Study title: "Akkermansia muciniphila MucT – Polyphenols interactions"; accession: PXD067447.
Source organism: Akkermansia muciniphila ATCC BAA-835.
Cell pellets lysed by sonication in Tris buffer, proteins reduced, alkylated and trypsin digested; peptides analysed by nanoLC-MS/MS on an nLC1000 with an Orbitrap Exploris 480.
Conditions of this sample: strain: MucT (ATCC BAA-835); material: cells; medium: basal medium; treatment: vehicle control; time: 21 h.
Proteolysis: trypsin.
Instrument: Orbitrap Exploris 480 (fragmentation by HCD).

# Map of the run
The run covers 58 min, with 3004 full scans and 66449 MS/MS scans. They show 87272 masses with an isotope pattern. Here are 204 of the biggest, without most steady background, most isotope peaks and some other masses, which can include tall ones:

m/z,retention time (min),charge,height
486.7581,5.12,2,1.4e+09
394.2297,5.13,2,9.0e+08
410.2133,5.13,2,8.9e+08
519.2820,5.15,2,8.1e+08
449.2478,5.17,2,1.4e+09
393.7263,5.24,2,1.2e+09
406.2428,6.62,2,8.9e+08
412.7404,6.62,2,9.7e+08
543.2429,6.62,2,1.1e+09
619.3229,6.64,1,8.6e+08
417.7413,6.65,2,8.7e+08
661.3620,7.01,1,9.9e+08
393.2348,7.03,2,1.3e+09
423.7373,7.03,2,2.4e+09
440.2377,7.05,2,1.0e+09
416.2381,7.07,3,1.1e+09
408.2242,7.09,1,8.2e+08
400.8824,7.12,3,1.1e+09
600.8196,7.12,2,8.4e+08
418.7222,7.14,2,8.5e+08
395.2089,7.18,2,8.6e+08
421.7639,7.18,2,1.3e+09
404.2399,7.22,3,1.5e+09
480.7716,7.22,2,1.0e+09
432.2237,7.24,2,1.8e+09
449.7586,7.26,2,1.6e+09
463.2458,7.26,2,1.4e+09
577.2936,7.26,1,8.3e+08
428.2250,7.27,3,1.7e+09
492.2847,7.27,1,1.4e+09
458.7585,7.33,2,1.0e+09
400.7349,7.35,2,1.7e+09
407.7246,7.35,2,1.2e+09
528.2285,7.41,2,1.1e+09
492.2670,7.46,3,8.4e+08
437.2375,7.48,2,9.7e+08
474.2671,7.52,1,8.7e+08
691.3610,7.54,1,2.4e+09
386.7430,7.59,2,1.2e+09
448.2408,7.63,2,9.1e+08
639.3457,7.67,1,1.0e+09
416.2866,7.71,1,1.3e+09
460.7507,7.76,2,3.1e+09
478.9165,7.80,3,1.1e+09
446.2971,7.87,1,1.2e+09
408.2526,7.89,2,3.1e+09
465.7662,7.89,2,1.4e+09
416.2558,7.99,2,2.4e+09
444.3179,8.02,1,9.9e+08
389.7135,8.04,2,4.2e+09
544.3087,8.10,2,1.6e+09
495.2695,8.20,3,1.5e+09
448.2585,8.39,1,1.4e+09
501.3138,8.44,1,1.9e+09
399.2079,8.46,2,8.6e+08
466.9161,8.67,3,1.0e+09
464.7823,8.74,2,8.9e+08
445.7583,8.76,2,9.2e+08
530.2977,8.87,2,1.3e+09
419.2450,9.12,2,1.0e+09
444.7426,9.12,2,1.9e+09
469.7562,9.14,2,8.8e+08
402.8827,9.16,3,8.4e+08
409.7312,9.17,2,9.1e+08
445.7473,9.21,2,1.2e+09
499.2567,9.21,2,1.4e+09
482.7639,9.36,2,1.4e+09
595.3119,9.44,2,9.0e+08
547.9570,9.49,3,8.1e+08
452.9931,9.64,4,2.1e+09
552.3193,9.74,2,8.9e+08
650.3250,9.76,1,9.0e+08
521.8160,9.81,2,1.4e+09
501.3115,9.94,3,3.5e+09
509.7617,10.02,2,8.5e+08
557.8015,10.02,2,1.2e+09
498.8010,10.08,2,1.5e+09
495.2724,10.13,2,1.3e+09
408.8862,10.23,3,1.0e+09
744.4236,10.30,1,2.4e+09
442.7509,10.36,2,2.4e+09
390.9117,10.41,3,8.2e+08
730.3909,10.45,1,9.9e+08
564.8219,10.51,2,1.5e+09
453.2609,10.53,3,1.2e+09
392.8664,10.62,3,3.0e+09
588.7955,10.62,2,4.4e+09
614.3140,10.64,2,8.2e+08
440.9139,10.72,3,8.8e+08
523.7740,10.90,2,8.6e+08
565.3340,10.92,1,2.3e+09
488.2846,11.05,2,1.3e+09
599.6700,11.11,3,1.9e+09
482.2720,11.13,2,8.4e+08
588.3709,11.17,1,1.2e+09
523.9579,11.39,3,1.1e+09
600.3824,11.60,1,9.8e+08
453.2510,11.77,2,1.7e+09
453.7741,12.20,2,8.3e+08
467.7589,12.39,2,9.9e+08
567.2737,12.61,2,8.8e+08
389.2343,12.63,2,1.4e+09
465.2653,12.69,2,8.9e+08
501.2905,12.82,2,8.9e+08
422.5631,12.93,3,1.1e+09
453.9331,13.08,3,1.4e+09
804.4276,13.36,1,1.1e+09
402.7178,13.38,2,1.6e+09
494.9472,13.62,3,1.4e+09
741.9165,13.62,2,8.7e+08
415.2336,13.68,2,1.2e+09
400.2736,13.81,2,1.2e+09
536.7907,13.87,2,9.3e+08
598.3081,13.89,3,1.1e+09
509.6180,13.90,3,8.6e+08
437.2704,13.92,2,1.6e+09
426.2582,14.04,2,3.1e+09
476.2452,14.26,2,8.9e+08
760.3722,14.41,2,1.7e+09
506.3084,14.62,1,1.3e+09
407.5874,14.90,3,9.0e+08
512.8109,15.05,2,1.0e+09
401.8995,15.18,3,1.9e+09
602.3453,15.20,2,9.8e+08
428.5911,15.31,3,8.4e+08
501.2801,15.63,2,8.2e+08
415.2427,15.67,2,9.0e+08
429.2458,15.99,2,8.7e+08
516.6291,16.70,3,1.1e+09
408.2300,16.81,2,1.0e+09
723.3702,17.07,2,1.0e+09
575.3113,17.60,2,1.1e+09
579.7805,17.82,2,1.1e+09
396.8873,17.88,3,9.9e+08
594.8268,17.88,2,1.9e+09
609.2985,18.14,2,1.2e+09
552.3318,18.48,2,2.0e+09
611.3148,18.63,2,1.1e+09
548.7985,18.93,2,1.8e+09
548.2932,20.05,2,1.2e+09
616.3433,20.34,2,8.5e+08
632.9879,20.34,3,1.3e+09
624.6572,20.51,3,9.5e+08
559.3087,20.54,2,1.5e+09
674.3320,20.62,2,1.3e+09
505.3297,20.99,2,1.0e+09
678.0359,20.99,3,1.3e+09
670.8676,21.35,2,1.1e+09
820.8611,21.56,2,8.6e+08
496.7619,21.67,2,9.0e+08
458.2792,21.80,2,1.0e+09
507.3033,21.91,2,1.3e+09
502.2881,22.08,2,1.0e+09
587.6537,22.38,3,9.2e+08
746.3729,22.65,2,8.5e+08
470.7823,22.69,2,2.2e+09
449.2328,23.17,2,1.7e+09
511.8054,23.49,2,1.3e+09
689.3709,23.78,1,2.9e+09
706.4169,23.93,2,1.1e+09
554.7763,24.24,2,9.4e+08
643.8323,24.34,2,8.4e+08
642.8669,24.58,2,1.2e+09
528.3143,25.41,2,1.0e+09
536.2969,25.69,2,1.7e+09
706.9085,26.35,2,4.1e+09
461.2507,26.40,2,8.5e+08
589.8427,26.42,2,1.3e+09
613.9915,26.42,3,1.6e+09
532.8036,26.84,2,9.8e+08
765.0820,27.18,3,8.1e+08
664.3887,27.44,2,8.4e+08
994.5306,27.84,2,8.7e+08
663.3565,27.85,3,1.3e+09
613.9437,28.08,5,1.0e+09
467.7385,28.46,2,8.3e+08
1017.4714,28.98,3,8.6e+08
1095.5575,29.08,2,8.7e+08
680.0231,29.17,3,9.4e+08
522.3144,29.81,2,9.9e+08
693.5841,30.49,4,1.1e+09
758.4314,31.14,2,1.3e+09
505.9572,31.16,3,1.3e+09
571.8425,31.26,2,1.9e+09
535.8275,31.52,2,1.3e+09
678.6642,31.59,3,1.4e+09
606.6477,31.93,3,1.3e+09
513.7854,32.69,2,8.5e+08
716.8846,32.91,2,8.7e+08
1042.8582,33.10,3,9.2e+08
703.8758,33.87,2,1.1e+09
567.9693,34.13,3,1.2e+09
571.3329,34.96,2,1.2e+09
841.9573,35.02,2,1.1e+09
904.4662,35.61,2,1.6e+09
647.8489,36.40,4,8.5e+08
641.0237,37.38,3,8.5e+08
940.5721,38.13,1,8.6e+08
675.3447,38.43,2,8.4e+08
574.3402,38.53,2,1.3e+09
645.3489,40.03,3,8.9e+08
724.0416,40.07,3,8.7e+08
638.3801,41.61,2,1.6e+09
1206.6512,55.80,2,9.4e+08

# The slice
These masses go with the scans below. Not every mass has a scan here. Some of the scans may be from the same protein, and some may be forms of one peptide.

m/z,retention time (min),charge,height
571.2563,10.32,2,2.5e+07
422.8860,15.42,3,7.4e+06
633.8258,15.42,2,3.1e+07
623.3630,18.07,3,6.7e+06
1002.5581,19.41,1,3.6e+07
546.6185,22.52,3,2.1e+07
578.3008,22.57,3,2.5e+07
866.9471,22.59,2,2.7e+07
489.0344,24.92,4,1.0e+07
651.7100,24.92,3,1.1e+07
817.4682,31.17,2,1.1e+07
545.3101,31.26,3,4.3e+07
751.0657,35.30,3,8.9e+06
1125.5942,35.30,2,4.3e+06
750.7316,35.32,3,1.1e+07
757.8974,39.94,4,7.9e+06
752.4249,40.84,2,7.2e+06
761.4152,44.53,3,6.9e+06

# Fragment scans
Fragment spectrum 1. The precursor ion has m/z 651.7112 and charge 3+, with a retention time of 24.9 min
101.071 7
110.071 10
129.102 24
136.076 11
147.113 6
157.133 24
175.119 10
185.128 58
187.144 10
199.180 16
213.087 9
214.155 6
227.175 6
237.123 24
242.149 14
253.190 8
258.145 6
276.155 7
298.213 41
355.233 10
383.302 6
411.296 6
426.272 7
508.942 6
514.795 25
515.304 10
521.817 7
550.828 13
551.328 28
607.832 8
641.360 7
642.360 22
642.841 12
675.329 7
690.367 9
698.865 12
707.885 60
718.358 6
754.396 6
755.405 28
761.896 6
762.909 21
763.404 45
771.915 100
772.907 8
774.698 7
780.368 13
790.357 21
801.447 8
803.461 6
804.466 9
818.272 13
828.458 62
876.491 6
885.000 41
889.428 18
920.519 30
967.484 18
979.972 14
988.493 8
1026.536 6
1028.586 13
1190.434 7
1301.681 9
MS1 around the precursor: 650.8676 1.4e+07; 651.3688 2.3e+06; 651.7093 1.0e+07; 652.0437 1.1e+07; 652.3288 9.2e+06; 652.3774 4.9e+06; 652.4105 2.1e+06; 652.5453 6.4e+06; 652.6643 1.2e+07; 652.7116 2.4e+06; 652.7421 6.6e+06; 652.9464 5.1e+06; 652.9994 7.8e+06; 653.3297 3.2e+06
Plausible peptides:
1. IALIQLSADARPSVNKEK (high)
Explained peaks:
m/z 771.915: y14²⁺
m/z 828.458: y15²⁺
m/z 707.885: y13²⁺
m/z 185.128: b2
m/z 763.404: y14-NH3²⁺
m/z 885.000: y16²⁺
m/z 298.213: b3
m/z 920.519: y17²⁺
m/z 514.795: y9²⁺
m/z 157.133: a2
m/z 129.102: y1-H2O
m/z 762.909: y14-H2O²⁺
m/z 199.180: LI-CO internal
m/z 242.149: IQ internal
m/z 1028.586: y9
m/z 355.233: LIQ internal
m/z 1301.681: y12
m/z 801.447: y7
m/z 607.832: y11²⁺
m/z 426.272: ALIQ internal
m/z 276.155: y2
m/z 101.071: imm(Q)
m/z 383.302: a4
m/z 214.155: IQ-CO internal
m/z 227.175: LI internal
m/z 147.113: y1
m/z 876.491: y16-NH3²⁺
m/z 258.145: y2-H2O
m/z 411.296: b4
Probably mixed in: RILEENPDVVDEEELR (3+), giving y1 175.119, b5 641.360, y5 675.329, b6 755.405, y6 790.357, y7 889.428, b8 967.484, y8 988.493

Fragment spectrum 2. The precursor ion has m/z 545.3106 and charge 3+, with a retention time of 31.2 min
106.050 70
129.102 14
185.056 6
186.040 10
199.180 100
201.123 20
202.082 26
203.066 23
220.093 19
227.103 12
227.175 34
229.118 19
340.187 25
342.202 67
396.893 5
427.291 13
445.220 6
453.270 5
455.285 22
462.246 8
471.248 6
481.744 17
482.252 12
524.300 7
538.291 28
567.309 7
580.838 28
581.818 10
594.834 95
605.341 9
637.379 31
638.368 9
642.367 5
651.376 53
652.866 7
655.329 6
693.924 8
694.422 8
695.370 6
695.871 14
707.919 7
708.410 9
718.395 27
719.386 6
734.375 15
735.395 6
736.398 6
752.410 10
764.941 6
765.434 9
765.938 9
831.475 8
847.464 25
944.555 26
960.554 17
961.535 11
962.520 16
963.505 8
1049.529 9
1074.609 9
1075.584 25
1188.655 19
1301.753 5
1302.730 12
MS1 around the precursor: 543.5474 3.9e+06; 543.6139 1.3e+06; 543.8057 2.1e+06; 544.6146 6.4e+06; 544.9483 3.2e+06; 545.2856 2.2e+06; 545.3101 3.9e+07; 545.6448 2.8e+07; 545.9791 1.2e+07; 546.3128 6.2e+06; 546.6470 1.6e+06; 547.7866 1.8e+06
Plausible peptides:
1. LLDLIEKHPELINS (high)
Explained peaks:
m/z 199.180: a2
m/z 594.834: b10²⁺
m/z 106.050: y1
m/z 342.202: b3
m/z 651.376: b11²⁺
m/z 227.175: b2
m/z 202.082: y2-H2O
m/z 944.555: b8-H2O
m/z 340.187: PEL internal
m/z 203.066: y2-NH3
m/z 455.285: b4
m/z 201.123: LD-CO internal
m/z 220.093: y2
m/z 1188.655: b10
m/z 229.118: LD internal
m/z 427.291: a4
m/z 227.103: PE internal
m/z 752.410: y13-NH3²⁺
m/z 1049.529: y9-NH3
m/z 567.309: PELIN internal
m/z 707.919: b12²⁺
m/z 764.941: b13²⁺
m/z 471.248: DLIE internal
m/z 695.370: y12-H2O²⁺
m/z 655.329: y6-NH3
m/z 453.270: PELI internal
m/z 642.367: b11-H2O²⁺
m/z 1301.753: b11

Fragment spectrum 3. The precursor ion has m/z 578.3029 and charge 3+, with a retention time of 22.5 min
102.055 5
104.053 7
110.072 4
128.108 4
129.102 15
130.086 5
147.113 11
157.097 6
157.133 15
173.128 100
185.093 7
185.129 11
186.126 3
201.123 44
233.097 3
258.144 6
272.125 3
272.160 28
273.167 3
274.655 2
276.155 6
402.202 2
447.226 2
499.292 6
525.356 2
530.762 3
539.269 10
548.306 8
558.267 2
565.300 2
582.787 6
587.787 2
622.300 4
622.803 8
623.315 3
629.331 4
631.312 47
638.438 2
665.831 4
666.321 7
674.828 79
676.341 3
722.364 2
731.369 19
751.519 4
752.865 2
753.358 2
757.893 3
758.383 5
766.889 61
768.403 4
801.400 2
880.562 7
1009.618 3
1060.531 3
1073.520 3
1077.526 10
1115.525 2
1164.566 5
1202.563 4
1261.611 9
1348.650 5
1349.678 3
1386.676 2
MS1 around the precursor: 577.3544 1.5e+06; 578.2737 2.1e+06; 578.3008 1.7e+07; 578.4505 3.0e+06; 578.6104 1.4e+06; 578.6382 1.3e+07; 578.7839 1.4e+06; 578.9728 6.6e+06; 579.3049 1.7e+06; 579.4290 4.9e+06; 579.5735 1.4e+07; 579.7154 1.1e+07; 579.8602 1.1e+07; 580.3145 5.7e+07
Plausible peptides:
1. SIAISPSPFRETGNEK (high)
Explained peaks:
m/z 173.128: a2
m/z 674.828: y12²⁺
m/z 766.889: y14²⁺
m/z 631.312: y11²⁺
m/z 201.123: b2
m/z 272.160: b3
m/z 731.369: y13²⁺
m/z 129.102: y1-H2O
m/z 157.133: IA-CO internal
m/z 185.129: IA internal
m/z 147.113: y1
m/z 539.269: y9²⁺
m/z 1077.526: y9
m/z 1261.611: y11
m/z 622.803: y11-NH3²⁺
m/z 666.321: y12-NH3²⁺
m/z 185.093: SP internal
m/z 258.144: y2-H2O
m/z 276.155: y2
m/z 157.097: SP-CO internal
m/z 582.787: y10²⁺
m/z 1348.650: y12
m/z 102.055: imm(E)
m/z 1164.566: y10
m/z 130.086: y1-NH3
m/z 272.125: SPS internal
m/z 722.364: y13-H2O²⁺

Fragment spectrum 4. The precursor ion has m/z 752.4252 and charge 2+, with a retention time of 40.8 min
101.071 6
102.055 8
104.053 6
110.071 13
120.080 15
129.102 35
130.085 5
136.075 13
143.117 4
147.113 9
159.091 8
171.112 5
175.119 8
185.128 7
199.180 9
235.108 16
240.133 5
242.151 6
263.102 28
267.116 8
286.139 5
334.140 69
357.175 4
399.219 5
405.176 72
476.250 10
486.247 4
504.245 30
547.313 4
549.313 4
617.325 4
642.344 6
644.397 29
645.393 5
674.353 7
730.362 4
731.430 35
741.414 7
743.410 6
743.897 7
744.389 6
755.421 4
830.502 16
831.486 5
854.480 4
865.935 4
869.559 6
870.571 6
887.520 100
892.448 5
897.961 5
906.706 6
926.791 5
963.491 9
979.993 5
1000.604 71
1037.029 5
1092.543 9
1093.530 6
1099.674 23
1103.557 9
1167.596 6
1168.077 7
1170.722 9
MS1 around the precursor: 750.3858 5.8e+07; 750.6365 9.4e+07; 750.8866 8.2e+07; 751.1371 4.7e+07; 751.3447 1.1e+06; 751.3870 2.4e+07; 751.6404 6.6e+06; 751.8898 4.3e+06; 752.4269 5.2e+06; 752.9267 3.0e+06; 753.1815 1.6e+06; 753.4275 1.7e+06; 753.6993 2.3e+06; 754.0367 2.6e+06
Plausible peptides:
1. DFAAVLGVSPSTLVK (high)
Explained peaks:
m/z 887.520: y9
m/z 405.176: b4
m/z 1000.604: y10
m/z 334.140: b3
m/z 129.102: y1-H2O
m/z 731.430: y7
m/z 504.245: b5
m/z 644.397: y6
m/z 263.102: b2
m/z 1099.674: y11
m/z 830.502: y8
m/z 235.108: a2
m/z 120.080: imm(F)
m/z 476.250: a5
m/z 147.113: y1
m/z 674.353: b7
m/z 242.151: AAV internal
m/z 171.112: AV internal
m/z 130.085: y1-NH3
m/z 286.139: PST internal
m/z 617.325: b6
m/z 143.117: AV-CO internal

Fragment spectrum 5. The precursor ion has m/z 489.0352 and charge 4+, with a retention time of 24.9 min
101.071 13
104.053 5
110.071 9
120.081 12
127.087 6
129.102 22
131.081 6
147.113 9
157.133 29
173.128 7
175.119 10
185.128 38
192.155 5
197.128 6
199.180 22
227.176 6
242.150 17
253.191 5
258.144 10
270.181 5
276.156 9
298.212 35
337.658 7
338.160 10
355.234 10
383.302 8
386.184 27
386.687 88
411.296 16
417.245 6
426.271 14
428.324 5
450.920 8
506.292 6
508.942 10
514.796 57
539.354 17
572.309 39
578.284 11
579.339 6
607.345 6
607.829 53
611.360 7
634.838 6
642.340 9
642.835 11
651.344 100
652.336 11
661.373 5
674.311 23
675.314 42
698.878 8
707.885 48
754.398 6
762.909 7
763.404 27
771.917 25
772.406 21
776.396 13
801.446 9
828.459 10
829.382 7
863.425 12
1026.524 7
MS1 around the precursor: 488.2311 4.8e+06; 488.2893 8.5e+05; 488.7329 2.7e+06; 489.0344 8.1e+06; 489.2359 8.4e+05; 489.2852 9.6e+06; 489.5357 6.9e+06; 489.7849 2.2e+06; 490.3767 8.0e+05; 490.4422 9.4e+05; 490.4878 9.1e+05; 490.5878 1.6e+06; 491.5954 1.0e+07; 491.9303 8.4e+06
The same neutral mass as scan 1, at another charge and at about the same time. The peaks in common include that scan's y1, y2, y7, y9²⁺, y11²⁺, y13²⁺, y14²⁺ and y15²⁺.
Plausible peptides:
1. IALIQLSADARPSVNKEK (high)
Explained peaks:
m/z 651.344: y12²⁺
m/z 514.796: y9²⁺
m/z 607.829: y11²⁺
m/z 707.885: y13²⁺
m/z 572.309: y10²⁺
m/z 185.128: b2
m/z 298.212: b3
m/z 157.133: a2
m/z 763.404: y14-NH3²⁺
m/z 771.917: y14²⁺
m/z 199.180: LI-CO internal
m/z 129.102: y1-H2O
m/z 242.150: IQ internal
m/z 539.354: b5
m/z 411.296: b4
m/z 426.271: ALIQ internal
m/z 101.071: imm(Q)
m/z 642.835: y12-NH3²⁺
m/z 828.459: y15²⁺
m/z 258.144: y2-H2O
m/z 355.234: LIQ internal
m/z 147.113: y1
m/z 801.446: y7
m/z 276.156: y2
m/z 642.340: y12-H2O²⁺
m/z 383.302: a4
m/z 698.878: y13-H2O²⁺
m/z 762.909: y14-H2O²⁺
m/z 227.176: LI internal

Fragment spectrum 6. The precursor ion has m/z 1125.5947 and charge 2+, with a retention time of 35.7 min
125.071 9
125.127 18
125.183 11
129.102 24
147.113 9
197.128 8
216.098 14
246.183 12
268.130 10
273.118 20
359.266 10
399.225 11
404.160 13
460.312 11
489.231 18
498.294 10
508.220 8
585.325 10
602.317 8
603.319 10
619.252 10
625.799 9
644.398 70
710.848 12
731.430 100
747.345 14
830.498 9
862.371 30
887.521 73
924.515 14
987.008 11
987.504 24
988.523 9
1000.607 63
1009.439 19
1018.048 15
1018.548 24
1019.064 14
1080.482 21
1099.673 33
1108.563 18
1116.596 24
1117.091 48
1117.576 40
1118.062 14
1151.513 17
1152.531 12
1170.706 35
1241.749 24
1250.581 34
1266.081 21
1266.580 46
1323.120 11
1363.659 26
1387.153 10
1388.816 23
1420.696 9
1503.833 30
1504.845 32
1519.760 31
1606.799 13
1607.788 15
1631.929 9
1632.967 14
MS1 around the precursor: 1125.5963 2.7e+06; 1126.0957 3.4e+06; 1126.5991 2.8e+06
Compared with scan 4, the neutral mass is about 746.34 Da heavier. The peaks in common include scan 4's y1, y6, y7, y8, y9, y10 and y11. Shifted by that mass: that scan's b2 to 1009.439 (b9 here), b3 to 1080.482 (b10 here), b4 to 1151.513 (b11 here), b5 to 1250.581 (b12 here), b6 to 1363.659 (b13 here).
Plausible peptides:
1. SQGMSQKDFAAVLGVSPSTLVK (high)
Explained peaks:
m/z 731.430: y7
m/z 887.521: y9
m/z 644.398: y6
m/z 1000.607: y10
m/z 1117.091: precursor-NH3²⁺
m/z 1170.706: y12
m/z 1250.581: b12
m/z 1099.673: y11
m/z 1504.845: y15 isotope
m/z 1519.760: b15
m/z 862.371: b8
m/z 1503.833: y15
m/z 1363.659: b13
m/z 1018.548: y20²⁺ isotope
m/z 1116.596: precursor-H2O²⁺
m/z 129.102: y1-H2O
m/z 1241.749: y13
m/z 1388.816: y14
m/z 1080.482: b10
m/z 273.118: b3
m/z 1009.439: b9
m/z 1151.513: b11
m/z 1018.048: y20²⁺
m/z 216.098: b2
m/z 747.345: b7
m/z 1606.799: b16
m/z 404.160: b4
m/z 710.848: b14²⁺
m/z 246.183: y2
m/z 460.312: y4
m/z 399.225: PSTL internal
m/z 619.252: b6
m/z 359.266: y3
m/z 498.294: PSTLV internal
m/z 1631.929: y16
m/z 625.799: b12²⁺
m/z 1420.696: b14
m/z 147.113: y1
m/z 830.498: y8

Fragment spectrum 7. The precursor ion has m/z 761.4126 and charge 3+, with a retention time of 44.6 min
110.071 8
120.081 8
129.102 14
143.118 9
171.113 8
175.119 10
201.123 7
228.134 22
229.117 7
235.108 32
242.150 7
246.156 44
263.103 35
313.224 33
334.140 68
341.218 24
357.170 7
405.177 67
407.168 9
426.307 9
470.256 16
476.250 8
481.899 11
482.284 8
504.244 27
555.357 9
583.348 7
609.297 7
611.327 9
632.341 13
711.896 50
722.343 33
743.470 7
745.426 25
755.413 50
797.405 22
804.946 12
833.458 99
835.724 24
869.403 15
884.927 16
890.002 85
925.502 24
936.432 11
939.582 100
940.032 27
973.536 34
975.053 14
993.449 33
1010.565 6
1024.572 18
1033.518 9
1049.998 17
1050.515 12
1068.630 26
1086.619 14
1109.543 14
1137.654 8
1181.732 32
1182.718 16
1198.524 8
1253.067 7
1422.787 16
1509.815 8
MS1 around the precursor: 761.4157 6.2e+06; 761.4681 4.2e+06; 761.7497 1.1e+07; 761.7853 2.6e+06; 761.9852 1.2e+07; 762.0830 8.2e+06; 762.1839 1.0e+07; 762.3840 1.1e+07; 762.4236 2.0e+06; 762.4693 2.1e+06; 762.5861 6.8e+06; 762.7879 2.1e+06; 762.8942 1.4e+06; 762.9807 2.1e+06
Compared with scan 4, the neutral mass is about 778.38 Da heavier. Recurring here: that scan's b2, b3, b4 and b5. Shifted by that mass: that scan's y1 to 925.502 (y7 here), y6 to 1422.787 (y12 here), y7 to 1509.815 (y13 here).
Plausible peptides:
1. DFAAVLGVSPSTLVKWEHGLR (fairly high)
2. DFAAVLGVSPSTLVKWEHGIR (very low)
Leucine and isoleucine cannot be told apart here.
Explained peaks (top candidate):
m/z 833.458: y15²⁺
m/z 890.002: y16²⁺
m/z 334.140: b3
m/z 405.177: b4
m/z 755.413: y13²⁺
m/z 711.896: y12²⁺
m/z 263.103: b2
m/z 235.108: a2
m/z 504.244: b5
m/z 925.502: y7
m/z 797.405: y6
m/z 1024.572: y8
m/z 1422.787: y12
m/z 975.053: y18²⁺
m/z 804.946: y14²⁺
m/z 175.119: y1
m/z 611.327: y5
m/z 120.081: imm(F)
m/z 482.284: y4
m/z 1509.815: y13
m/z 476.250: a5
m/z 110.071: imm(H)
m/z 1137.654: y9
m/z 242.150: AAV internal
m/z 1010.565: y19²⁺
Probably mixed in: LGGILEPVLEIQLK (2+), giving b2 171.113, b3 228.134, b4 341.218, b6 583.348, y6 743.470, y8 939.582, y9 1068.630

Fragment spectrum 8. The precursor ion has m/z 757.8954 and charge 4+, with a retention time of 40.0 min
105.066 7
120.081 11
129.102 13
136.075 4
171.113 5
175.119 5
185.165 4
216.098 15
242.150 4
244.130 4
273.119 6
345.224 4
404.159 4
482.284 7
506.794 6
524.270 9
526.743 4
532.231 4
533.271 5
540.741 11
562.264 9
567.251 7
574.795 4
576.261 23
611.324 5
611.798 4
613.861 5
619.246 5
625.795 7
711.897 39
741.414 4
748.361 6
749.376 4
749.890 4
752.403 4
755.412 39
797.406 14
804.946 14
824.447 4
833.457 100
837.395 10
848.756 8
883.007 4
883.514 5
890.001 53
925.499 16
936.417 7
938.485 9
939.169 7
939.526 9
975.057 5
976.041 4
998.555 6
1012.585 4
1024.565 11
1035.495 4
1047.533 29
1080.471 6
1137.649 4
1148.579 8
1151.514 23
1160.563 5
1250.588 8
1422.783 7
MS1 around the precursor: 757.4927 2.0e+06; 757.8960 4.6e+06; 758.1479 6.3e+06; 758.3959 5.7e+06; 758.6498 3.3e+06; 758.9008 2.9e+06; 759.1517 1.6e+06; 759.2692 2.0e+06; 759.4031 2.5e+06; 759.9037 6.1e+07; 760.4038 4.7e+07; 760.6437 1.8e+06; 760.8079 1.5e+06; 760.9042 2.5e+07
Against scan 7, the neutral mass is about 746.34 Da heavier. The peaks in common include scan 7's y9, y12, y12²⁺, y13²⁺, y14²⁺, y15²⁺, y16²⁺ and y18²⁺. Shifted by that mass: that scan's b3 to 1080.471 (b10 here), b4 to 1151.514 (b11 here), b5 to 1250.588 (b12 here).
Plausible peptides:
1. SQGMSQKDFAAVLGVSPSTLVKWEHGLR (high)
Explained peaks:
m/z 833.457: y15²⁺
m/z 890.001: y16²⁺
m/z 711.897: y12²⁺
m/z 755.412: y13²⁺
m/z 576.261: b11²⁺
m/z 1151.514: b11
m/z 925.499: y7
m/z 216.098: b2
m/z 804.946: y14²⁺
m/z 797.406: y6
m/z 540.741: b10²⁺
m/z 1024.565: y8
m/z 120.081: imm(F)
m/z 939.526: y17²⁺
m/z 1250.588: b12
m/z 482.284: y4
m/z 1422.783: y12
m/z 567.251: b11-H2O²⁺
m/z 625.795: b12²⁺
m/z 273.119: b3
m/z 1080.471: b10
m/z 175.119: y1
m/z 975.057: y18²⁺
m/z 171.113: AV internal
m/z 619.246: b6
m/z 611.324: y5
m/z 244.130: KD internal
m/z 824.447: y15-H2O²⁺
m/z 242.150: AAV internal
m/z 532.231: b10-NH3²⁺
m/z 404.159: b4
m/z 1137.649: y9
m/z 345.224: y3

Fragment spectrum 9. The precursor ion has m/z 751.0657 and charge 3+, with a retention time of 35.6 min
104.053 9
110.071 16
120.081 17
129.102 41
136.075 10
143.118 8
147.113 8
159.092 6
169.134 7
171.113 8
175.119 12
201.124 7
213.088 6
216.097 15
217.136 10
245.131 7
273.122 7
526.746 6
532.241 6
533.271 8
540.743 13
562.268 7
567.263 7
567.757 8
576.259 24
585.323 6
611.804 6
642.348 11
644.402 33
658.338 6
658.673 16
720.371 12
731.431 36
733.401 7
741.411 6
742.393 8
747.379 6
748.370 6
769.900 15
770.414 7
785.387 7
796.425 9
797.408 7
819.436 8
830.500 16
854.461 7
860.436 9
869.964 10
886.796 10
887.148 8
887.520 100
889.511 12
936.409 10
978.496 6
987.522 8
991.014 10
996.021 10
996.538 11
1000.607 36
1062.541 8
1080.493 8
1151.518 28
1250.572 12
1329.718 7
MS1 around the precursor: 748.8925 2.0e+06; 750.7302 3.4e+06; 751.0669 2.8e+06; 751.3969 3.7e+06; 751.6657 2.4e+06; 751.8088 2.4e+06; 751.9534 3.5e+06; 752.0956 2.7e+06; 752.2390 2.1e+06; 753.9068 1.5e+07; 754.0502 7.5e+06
Plausible peptides:
1. SQGMSQKDFAAVLGVSPSTLVK isolated at M+1 (fairly high)
Explained peaks:
m/z 887.520: y9
m/z 129.102: y1-H2O
m/z 1000.607: y10
m/z 731.431: y7
m/z 644.402: y6
m/z 1151.518: b11
m/z 576.259: b11²⁺
m/z 120.081: imm(F)
m/z 830.500: y8
m/z 216.097: b2
m/z 540.743: b10²⁺
m/z 1250.572: b12
m/z 104.053: imm(M)
m/z 147.113: y1
m/z 143.118: AV-CO internal
m/z 1080.493: b10
m/z 171.113: AV internal
m/z 567.263: b11-H2O²⁺
m/z 273.122: b3

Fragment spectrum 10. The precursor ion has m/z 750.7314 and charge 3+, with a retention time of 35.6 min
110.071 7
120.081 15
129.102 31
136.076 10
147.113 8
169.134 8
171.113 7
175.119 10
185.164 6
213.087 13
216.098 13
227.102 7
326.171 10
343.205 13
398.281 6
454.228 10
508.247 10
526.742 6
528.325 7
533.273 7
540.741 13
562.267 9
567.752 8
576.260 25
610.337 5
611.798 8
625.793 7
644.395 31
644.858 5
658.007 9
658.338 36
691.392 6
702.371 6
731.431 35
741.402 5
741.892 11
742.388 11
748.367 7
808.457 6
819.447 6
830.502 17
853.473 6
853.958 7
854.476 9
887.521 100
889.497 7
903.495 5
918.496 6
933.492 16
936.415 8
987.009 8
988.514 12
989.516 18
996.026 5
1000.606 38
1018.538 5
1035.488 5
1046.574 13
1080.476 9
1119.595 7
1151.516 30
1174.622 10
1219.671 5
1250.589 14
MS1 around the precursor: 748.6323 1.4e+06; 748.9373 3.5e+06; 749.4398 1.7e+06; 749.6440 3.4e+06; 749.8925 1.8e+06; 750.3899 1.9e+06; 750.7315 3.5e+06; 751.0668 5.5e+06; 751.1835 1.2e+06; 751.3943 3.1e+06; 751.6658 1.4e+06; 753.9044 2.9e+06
Same neutral mass as scan 6, at another charge and at about the same time. Recurring here: scan 6's b12, b12²⁺, y1, y6, y7, y8, y9 and y10.
Plausible peptides:
1. SQGMSQKDFAAVLGVSPSTLVK (fairly high)
Explained peaks:
m/z 887.521: y9
m/z 1000.606: y10
m/z 731.431: y7
m/z 129.102: y1-H2O
m/z 644.395: y6
m/z 1151.516: b11
m/z 576.260: b11²⁺
m/z 830.502: y8
m/z 120.081: imm(F)
m/z 1250.589: b12
m/z 540.741: b10²⁺
m/z 216.098: b2
m/z 1080.476: b10
m/z 567.752: b11-NH3²⁺
m/z 147.113: y1
m/z 625.793: b12²⁺
m/z 171.113: AV internal

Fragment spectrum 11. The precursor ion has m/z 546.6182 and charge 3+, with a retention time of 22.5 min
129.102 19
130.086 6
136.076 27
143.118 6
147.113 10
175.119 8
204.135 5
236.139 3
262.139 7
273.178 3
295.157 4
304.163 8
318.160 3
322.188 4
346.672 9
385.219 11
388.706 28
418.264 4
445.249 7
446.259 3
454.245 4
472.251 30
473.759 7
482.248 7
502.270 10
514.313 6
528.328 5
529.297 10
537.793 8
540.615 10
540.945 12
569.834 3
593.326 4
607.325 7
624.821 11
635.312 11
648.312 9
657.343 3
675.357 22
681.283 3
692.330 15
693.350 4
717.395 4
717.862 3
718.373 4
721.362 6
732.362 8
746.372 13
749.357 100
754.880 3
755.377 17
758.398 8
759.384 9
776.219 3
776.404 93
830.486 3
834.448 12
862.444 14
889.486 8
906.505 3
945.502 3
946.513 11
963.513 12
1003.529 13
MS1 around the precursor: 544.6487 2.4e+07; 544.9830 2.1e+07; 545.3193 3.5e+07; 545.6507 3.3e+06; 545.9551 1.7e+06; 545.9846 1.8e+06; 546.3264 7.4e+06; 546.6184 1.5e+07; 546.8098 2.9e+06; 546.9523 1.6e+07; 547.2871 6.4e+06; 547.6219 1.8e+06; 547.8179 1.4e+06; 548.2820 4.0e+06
Plausible peptides:
1. RIDSYGGITERWGK (high)
Explained peaks:
m/z 749.357: b7
m/z 776.404: y6
m/z 472.251: b4
m/z 388.706: y6²⁺
m/z 136.076: imm(Y)
m/z 675.357: y5
m/z 129.102: y1-H2O
m/z 692.330: b6
m/z 862.444: b8
m/z 746.372: b13²⁺
m/z 1003.529: y9
m/z 834.448: a8
m/z 540.945: precursor-NH3³⁺
m/z 946.513: y8
m/z 624.821: b11²⁺
m/z 635.312: b5
m/z 385.219: b3
m/z 502.270: y9²⁺
m/z 147.113: y1
m/z 540.615: precursor-H2O³⁺
m/z 346.672: b6²⁺
m/z 759.384: y6-NH3
m/z 889.486: y7
m/z 758.398: y6-H2O
m/z 732.362: y13-H2O²⁺
m/z 445.249: y7²⁺
m/z 482.248: b9²⁺
m/z 473.759: y8²⁺
m/z 721.362: a7
m/z 130.086: y1-NH3
m/z 204.135: y2
m/z 454.245: b4-H2O
m/z 318.160: b5²⁺
m/z 657.343: y5-H2O
m/z 717.862: b12²⁺

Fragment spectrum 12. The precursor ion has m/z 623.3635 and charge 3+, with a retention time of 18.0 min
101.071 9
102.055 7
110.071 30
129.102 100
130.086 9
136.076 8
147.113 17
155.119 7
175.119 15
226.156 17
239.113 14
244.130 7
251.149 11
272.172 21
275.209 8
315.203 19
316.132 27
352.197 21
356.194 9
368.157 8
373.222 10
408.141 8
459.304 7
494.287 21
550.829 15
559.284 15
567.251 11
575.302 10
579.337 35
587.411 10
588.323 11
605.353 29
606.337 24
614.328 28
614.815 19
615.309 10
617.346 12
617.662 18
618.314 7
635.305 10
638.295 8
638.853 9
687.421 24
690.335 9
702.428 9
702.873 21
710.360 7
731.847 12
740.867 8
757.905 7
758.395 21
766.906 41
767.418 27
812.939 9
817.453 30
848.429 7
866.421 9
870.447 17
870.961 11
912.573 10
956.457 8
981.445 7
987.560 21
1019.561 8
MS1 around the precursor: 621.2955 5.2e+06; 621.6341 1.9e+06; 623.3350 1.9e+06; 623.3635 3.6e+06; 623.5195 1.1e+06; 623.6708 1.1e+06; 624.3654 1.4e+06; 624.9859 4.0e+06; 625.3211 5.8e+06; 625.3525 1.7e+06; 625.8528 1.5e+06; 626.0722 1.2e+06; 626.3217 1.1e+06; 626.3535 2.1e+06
Plausible peptides: none found

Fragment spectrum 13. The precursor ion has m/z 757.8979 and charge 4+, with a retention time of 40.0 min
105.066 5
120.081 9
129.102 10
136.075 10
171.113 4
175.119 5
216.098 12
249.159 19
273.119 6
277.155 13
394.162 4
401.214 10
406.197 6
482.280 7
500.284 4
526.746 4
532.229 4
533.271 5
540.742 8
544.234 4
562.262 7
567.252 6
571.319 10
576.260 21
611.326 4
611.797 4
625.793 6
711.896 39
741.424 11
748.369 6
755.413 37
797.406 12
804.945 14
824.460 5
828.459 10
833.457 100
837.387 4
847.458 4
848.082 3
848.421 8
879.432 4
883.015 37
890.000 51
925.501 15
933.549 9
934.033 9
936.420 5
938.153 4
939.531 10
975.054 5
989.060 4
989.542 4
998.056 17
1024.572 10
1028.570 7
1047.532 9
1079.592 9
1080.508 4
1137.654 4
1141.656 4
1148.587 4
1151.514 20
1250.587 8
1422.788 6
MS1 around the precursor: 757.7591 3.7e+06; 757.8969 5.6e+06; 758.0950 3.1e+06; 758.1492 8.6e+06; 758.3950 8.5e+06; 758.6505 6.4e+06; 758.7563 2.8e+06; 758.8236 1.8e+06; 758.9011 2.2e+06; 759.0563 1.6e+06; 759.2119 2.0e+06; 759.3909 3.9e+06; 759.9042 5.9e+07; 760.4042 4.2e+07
Same precursor as scan 8 and at about the same time. The peaks in common include that scan's y12, y12²⁺, y13²⁺, y14²⁺, y15²⁺, y16²⁺, y17²⁺ and y18²⁺.
Plausible peptides:
1. SQGMSQKDFAAVLGVSPSTLVKWEHGLR (high)
Explained peaks:
m/z 833.457: y15²⁺
m/z 890.000: y16²⁺
m/z 711.896: y12²⁺
m/z 755.413: y13²⁺
m/z 576.260: b11²⁺
m/z 1151.514: b11
m/z 925.501: y7
m/z 804.945: y14²⁺
m/z 797.406: y6
m/z 216.098: b2
m/z 1024.572: y8
m/z 939.531: y17²⁺
m/z 120.081: imm(F)
m/z 1250.587: b12
m/z 540.742: b10²⁺
m/z 482.280: y4
m/z 1422.788: y12
m/z 625.793: b12²⁺
m/z 567.252: b11-H2O²⁺
m/z 273.119: b3
m/z 975.054: y18²⁺
m/z 175.119: y1
m/z 824.460: y15-H2O²⁺
m/z 611.326: y5
m/z 1137.654: y9
m/z 532.229: b10-NH3²⁺
m/z 171.113: AV internal
Probably mixed in: IYETPGLLDKLSLSGIAVPER (3+), giving b2 277.155, y3 401.214, b3 406.197, y4 500.284, y5 571.319, y7 741.424, y8 828.459, y10 1028.570, y11 1141.656

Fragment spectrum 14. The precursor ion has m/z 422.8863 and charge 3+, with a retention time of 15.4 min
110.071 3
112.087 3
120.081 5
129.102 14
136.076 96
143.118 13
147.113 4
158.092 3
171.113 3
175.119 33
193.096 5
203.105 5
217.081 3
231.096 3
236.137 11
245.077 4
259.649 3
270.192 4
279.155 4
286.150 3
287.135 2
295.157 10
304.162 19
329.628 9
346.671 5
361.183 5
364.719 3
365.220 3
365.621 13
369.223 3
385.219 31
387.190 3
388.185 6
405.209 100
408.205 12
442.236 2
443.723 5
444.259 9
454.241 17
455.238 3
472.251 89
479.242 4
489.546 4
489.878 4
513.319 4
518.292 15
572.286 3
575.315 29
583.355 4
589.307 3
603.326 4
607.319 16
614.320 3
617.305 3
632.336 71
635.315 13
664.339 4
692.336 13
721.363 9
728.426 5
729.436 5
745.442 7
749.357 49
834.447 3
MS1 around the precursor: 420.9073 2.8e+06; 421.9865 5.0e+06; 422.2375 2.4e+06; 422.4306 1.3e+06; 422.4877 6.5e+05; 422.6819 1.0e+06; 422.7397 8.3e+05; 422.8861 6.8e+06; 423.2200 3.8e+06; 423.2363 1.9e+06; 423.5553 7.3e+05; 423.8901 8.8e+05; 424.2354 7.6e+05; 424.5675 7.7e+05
Against scan 11, the neutral mass is about 371.20 Da lighter. The peaks in common include scan 11's b3, b4, b5, b6, b6²⁺ and b7. Moved by the same mass, divided by the ion's charge: scan 11's y5 to 304.162 (y2 here), y6 to 405.209 (y3 here), y6²⁺ to 203.105 (y3²⁺ here), y7 to 518.292 (y4 here), y7²⁺ to 259.649 (y4²⁺ here).
Plausible peptides:
1. RIDSYGGITER (high)
Explained peaks:
m/z 405.209: y3
m/z 136.076: imm(Y)
m/z 472.251: b4
m/z 632.336: y6
m/z 749.357: b7
m/z 175.119: y1
m/z 385.219: b3
m/z 575.315: y5
m/z 304.162: y2
m/z 454.241: b4-H2O
m/z 607.319: a5
m/z 518.292: y4
m/z 692.336: b6
m/z 635.315: b5
m/z 143.118: GI-CO internal
m/z 721.363: a7
m/z 444.259: a4
m/z 388.185: y3-NH3
m/z 203.105: y3²⁺
m/z 346.671: b6²⁺
m/z 279.155: y5-H2O²⁺
m/z 664.339: a6
m/z 270.192: b2
m/z 112.087: imm(R-NH3)
m/z 231.096: TE internal
m/z 158.092: y1-NH3
m/z 614.320: y6-H2O
m/z 286.150: y2-H2O
m/z 171.113: GI internal
m/z 259.649: y4²⁺
m/z 617.305: b5-H2O
m/z 287.135: y2-NH3

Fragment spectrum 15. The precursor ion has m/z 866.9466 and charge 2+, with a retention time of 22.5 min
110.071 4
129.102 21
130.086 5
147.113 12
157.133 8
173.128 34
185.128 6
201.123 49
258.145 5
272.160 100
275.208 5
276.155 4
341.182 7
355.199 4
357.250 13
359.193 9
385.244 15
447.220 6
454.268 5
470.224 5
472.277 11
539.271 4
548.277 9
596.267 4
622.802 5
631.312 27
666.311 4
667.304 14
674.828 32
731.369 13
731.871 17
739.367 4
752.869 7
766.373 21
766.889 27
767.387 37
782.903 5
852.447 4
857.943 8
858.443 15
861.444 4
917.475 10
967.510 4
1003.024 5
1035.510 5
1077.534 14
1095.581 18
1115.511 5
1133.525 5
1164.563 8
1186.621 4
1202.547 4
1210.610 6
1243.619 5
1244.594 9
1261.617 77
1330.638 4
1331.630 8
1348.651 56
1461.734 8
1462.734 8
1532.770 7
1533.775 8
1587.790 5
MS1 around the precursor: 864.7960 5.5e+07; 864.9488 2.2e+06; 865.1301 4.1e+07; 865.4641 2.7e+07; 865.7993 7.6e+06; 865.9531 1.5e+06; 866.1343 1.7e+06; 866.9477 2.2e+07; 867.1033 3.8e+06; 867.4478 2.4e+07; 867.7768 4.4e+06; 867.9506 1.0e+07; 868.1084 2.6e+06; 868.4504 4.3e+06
The same neutral mass as scan 3, in a different charge state and at about the same time. Shared peaks include that scan's y9²⁺, y10, y11, y11²⁺, y12, y12²⁺, y13²⁺ and y14²⁺.
Plausible peptides:
1. SIAISPSPFRETGNEK (high)
Explained peaks:
m/z 272.160: b3
m/z 1261.617: y11
m/z 1348.651: y12
m/z 201.123: b2
m/z 767.387: y14²⁺ isotope
m/z 173.128: a2
m/z 674.828: y12²⁺
m/z 766.889: y14²⁺
m/z 631.312: y11²⁺
m/z 129.102: y1-H2O
m/z 731.871: y13²⁺ isotope
m/z 385.244: b4
m/z 858.443: precursor-H2O²⁺ isotope
m/z 1077.534: y9
m/z 731.369: y13²⁺
m/z 357.250: a4
m/z 147.113: y1
m/z 472.277: b5
m/z 1244.594: y11-NH3
m/z 1462.734: y13 isotope
m/z 1461.734: y13
m/z 1331.630: y12-NH3
m/z 857.943: precursor-H2O²⁺
m/z 157.133: IA-CO internal
m/z 1164.563: y10
m/z 1533.775: y14 isotope
m/z 1532.770: y14
m/z 185.128: IA internal
m/z 447.220: y4
m/z 130.086: y1-NH3
m/z 622.802: y11-NH3²⁺
m/z 258.145: y2-H2O
m/z 454.268: b5-H2O
m/z 276.155: y2
m/z 1330.638: y12-H2O
m/z 666.311: y12-NH3²⁺
m/z 539.271: y9²⁺

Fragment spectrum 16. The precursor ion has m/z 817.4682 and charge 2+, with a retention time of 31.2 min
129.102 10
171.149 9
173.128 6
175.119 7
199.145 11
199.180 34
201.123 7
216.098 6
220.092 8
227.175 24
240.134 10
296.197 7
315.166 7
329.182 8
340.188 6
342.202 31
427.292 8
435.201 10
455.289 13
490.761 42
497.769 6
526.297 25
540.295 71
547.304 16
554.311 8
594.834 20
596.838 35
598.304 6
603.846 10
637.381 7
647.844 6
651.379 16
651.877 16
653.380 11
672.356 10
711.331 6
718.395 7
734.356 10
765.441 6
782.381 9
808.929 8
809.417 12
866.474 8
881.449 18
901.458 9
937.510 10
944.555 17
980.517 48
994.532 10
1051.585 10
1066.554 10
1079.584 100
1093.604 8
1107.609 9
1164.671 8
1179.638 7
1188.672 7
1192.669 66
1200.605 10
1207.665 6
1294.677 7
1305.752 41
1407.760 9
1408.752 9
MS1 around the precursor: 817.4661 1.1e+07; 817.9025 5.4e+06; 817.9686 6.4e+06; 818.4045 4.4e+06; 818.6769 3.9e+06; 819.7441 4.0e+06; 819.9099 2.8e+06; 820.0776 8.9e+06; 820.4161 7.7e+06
Same neutral mass as scan 2, at another charge and at about the same time. Recurring here: that scan's b2, b3, b4, b10, b10²⁺, b11²⁺ and y2.
Plausible peptides:
1. LLDLIEKHPELINS (fairly high)
Explained peaks:
m/z 199.180: a2
m/z 342.202: b3
m/z 227.175: b2
m/z 594.834: b10²⁺
m/z 944.555: b8-H2O
m/z 651.877: b11²⁺ isotope
m/z 651.379: b11²⁺
m/z 455.289: b4
m/z 809.417: y7
m/z 672.356: y6
m/z 937.510: y8
m/z 1066.554: y9
m/z 1408.752: y12 isotope
m/z 1407.760: y12
m/z 220.092: y2
m/z 427.292: a4
m/z 1179.638: y10
m/z 1188.672: b10
m/z 315.166: y3-H2O
m/z 340.188: PEL internal

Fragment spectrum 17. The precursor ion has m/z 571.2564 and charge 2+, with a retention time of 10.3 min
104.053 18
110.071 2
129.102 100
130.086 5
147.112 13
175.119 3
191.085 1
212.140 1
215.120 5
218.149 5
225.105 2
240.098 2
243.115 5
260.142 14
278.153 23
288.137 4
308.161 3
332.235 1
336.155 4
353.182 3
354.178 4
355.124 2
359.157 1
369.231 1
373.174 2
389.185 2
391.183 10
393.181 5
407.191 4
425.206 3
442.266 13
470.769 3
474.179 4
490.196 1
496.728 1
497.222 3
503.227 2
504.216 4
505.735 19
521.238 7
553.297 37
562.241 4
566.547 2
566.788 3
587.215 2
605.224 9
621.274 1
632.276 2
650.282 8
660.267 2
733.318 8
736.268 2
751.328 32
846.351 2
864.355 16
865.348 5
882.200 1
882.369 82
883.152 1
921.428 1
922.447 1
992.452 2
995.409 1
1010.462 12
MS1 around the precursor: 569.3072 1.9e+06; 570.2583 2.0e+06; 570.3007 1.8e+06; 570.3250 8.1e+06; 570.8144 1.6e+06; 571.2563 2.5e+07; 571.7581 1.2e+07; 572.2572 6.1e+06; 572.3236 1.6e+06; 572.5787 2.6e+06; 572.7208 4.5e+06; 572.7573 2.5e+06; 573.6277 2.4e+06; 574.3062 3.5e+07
Plausible peptides:
1. MKMTEQDMK (high)
Explained peaks:
m/z 129.102: y1-H2O
m/z 882.369: y7
m/z 751.328: y6
m/z 278.153: y2
m/z 505.735: y8²⁺
m/z 104.053: imm(M)
m/z 864.355: b7
m/z 260.142: b2
m/z 147.112: y1
m/z 1010.462: y8
m/z 391.183: b3
m/z 650.282: y5
m/z 733.318: y6-H2O
m/z 521.238: y4
m/z 393.181: y3
m/z 865.348: y7-NH3
m/z 243.115: b2-NH3
m/z 130.086: y1-NH3
m/z 474.179: TEQD internal
m/z 504.216: y4-NH3
m/z 497.222: y8-NH3²⁺
m/z 846.351: b7-H2O
m/z 503.227: y4-H2O
m/z 373.174: b3-H2O
m/z 632.276: y5-H2O
m/z 992.452: y8-H2O
m/z 621.274: b5
m/z 496.728: y8-H2O²⁺
m/z 359.157: TEQ internal
m/z 490.196: MTEQ internal

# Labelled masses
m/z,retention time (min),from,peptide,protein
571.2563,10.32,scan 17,MKMTEQDMK,"Transcriptional regulator, XRE family (B2UKR2)"
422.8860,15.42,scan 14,RIDSYGGITER,Nitrilase/cyanide hydratase and apolipoprotein N-acyltransferase (B2UPP9)
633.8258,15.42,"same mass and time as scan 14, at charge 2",RIDSYGGITER,Nitrilase/cyanide hydratase and apolipoprotein N-acyltransferase (B2UPP9)
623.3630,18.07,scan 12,not assigned,-
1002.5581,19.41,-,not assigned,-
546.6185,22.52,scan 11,RIDSYGGITERWGK,Nitrilase/cyanide hydratase and apolipoprotein N-acyltransferase (B2UPP9)
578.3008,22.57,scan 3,SIAISPSPFRETGNEK,"Transcriptional regulator, XRE family (B2UKR2)"
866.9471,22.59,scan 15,SIAISPSPFRETGNEK,"Transcriptional regulator, XRE family (B2UKR2)"
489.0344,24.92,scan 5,IALIQLSADARPSVNKEK,Nitrilase/cyanide hydratase and apolipoprotein N-acyltransferase (B2UPP9)
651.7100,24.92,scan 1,IALIQLSADARPSVNKEK,Nitrilase/cyanide hydratase and apolipoprotein N-acyltransferase (B2UPP9)
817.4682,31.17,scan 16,LLDLIEKHPELINS,"Transcriptional regulator, XRE family (B2UKR2)"
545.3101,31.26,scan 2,LLDLIEKHPELINS,"Transcriptional regulator, XRE family (B2UKR2)"
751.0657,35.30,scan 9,SQGMSQKDFAAVLGVSPSTLVK isolated at M+1,"Transcriptional regulator, XRE family (B2UKR2)"
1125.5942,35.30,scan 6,SQGMSQKDFAAVLGVSPSTLVK,"Transcriptional regulator, XRE family (B2UKR2)"
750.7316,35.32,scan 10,SQGMSQKDFAAVLGVSPSTLVK,"Transcriptional regulator, XRE family (B2UKR2)"
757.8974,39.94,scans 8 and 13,SQGMSQKDFAAVLGVSPSTLVKWEHGLR,"Transcriptional regulator, XRE family (B2UKR2)"
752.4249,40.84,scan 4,DFAAVLGVSPSTLVK,"Transcriptional regulator, XRE family (B2UKR2)"
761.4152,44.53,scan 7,DFAAVLGVSPSTLVKWEHGLR,"Transcriptional regulator, XRE family (B2UKR2)"

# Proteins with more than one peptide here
- Scans 1, 5, 11 and 14: 3 peptides of Nitrilase/cyanide hydratase and apolipoprotein N-acyltransferase (Amuc_2118, B2UPP9). These scans cover residues 4-21 and 272-285 of its 285 residues.
- Scans 2, 3, 4, 6, 7, 8, 9, 10, 13, 15, 16 and 17: 7 peptides of Transcriptional regulator, XRE family (Amuc_1361, B2UKR2). These scans cover residues 1-9, 75-90, 98-125 and 134-147 of its 147 residues.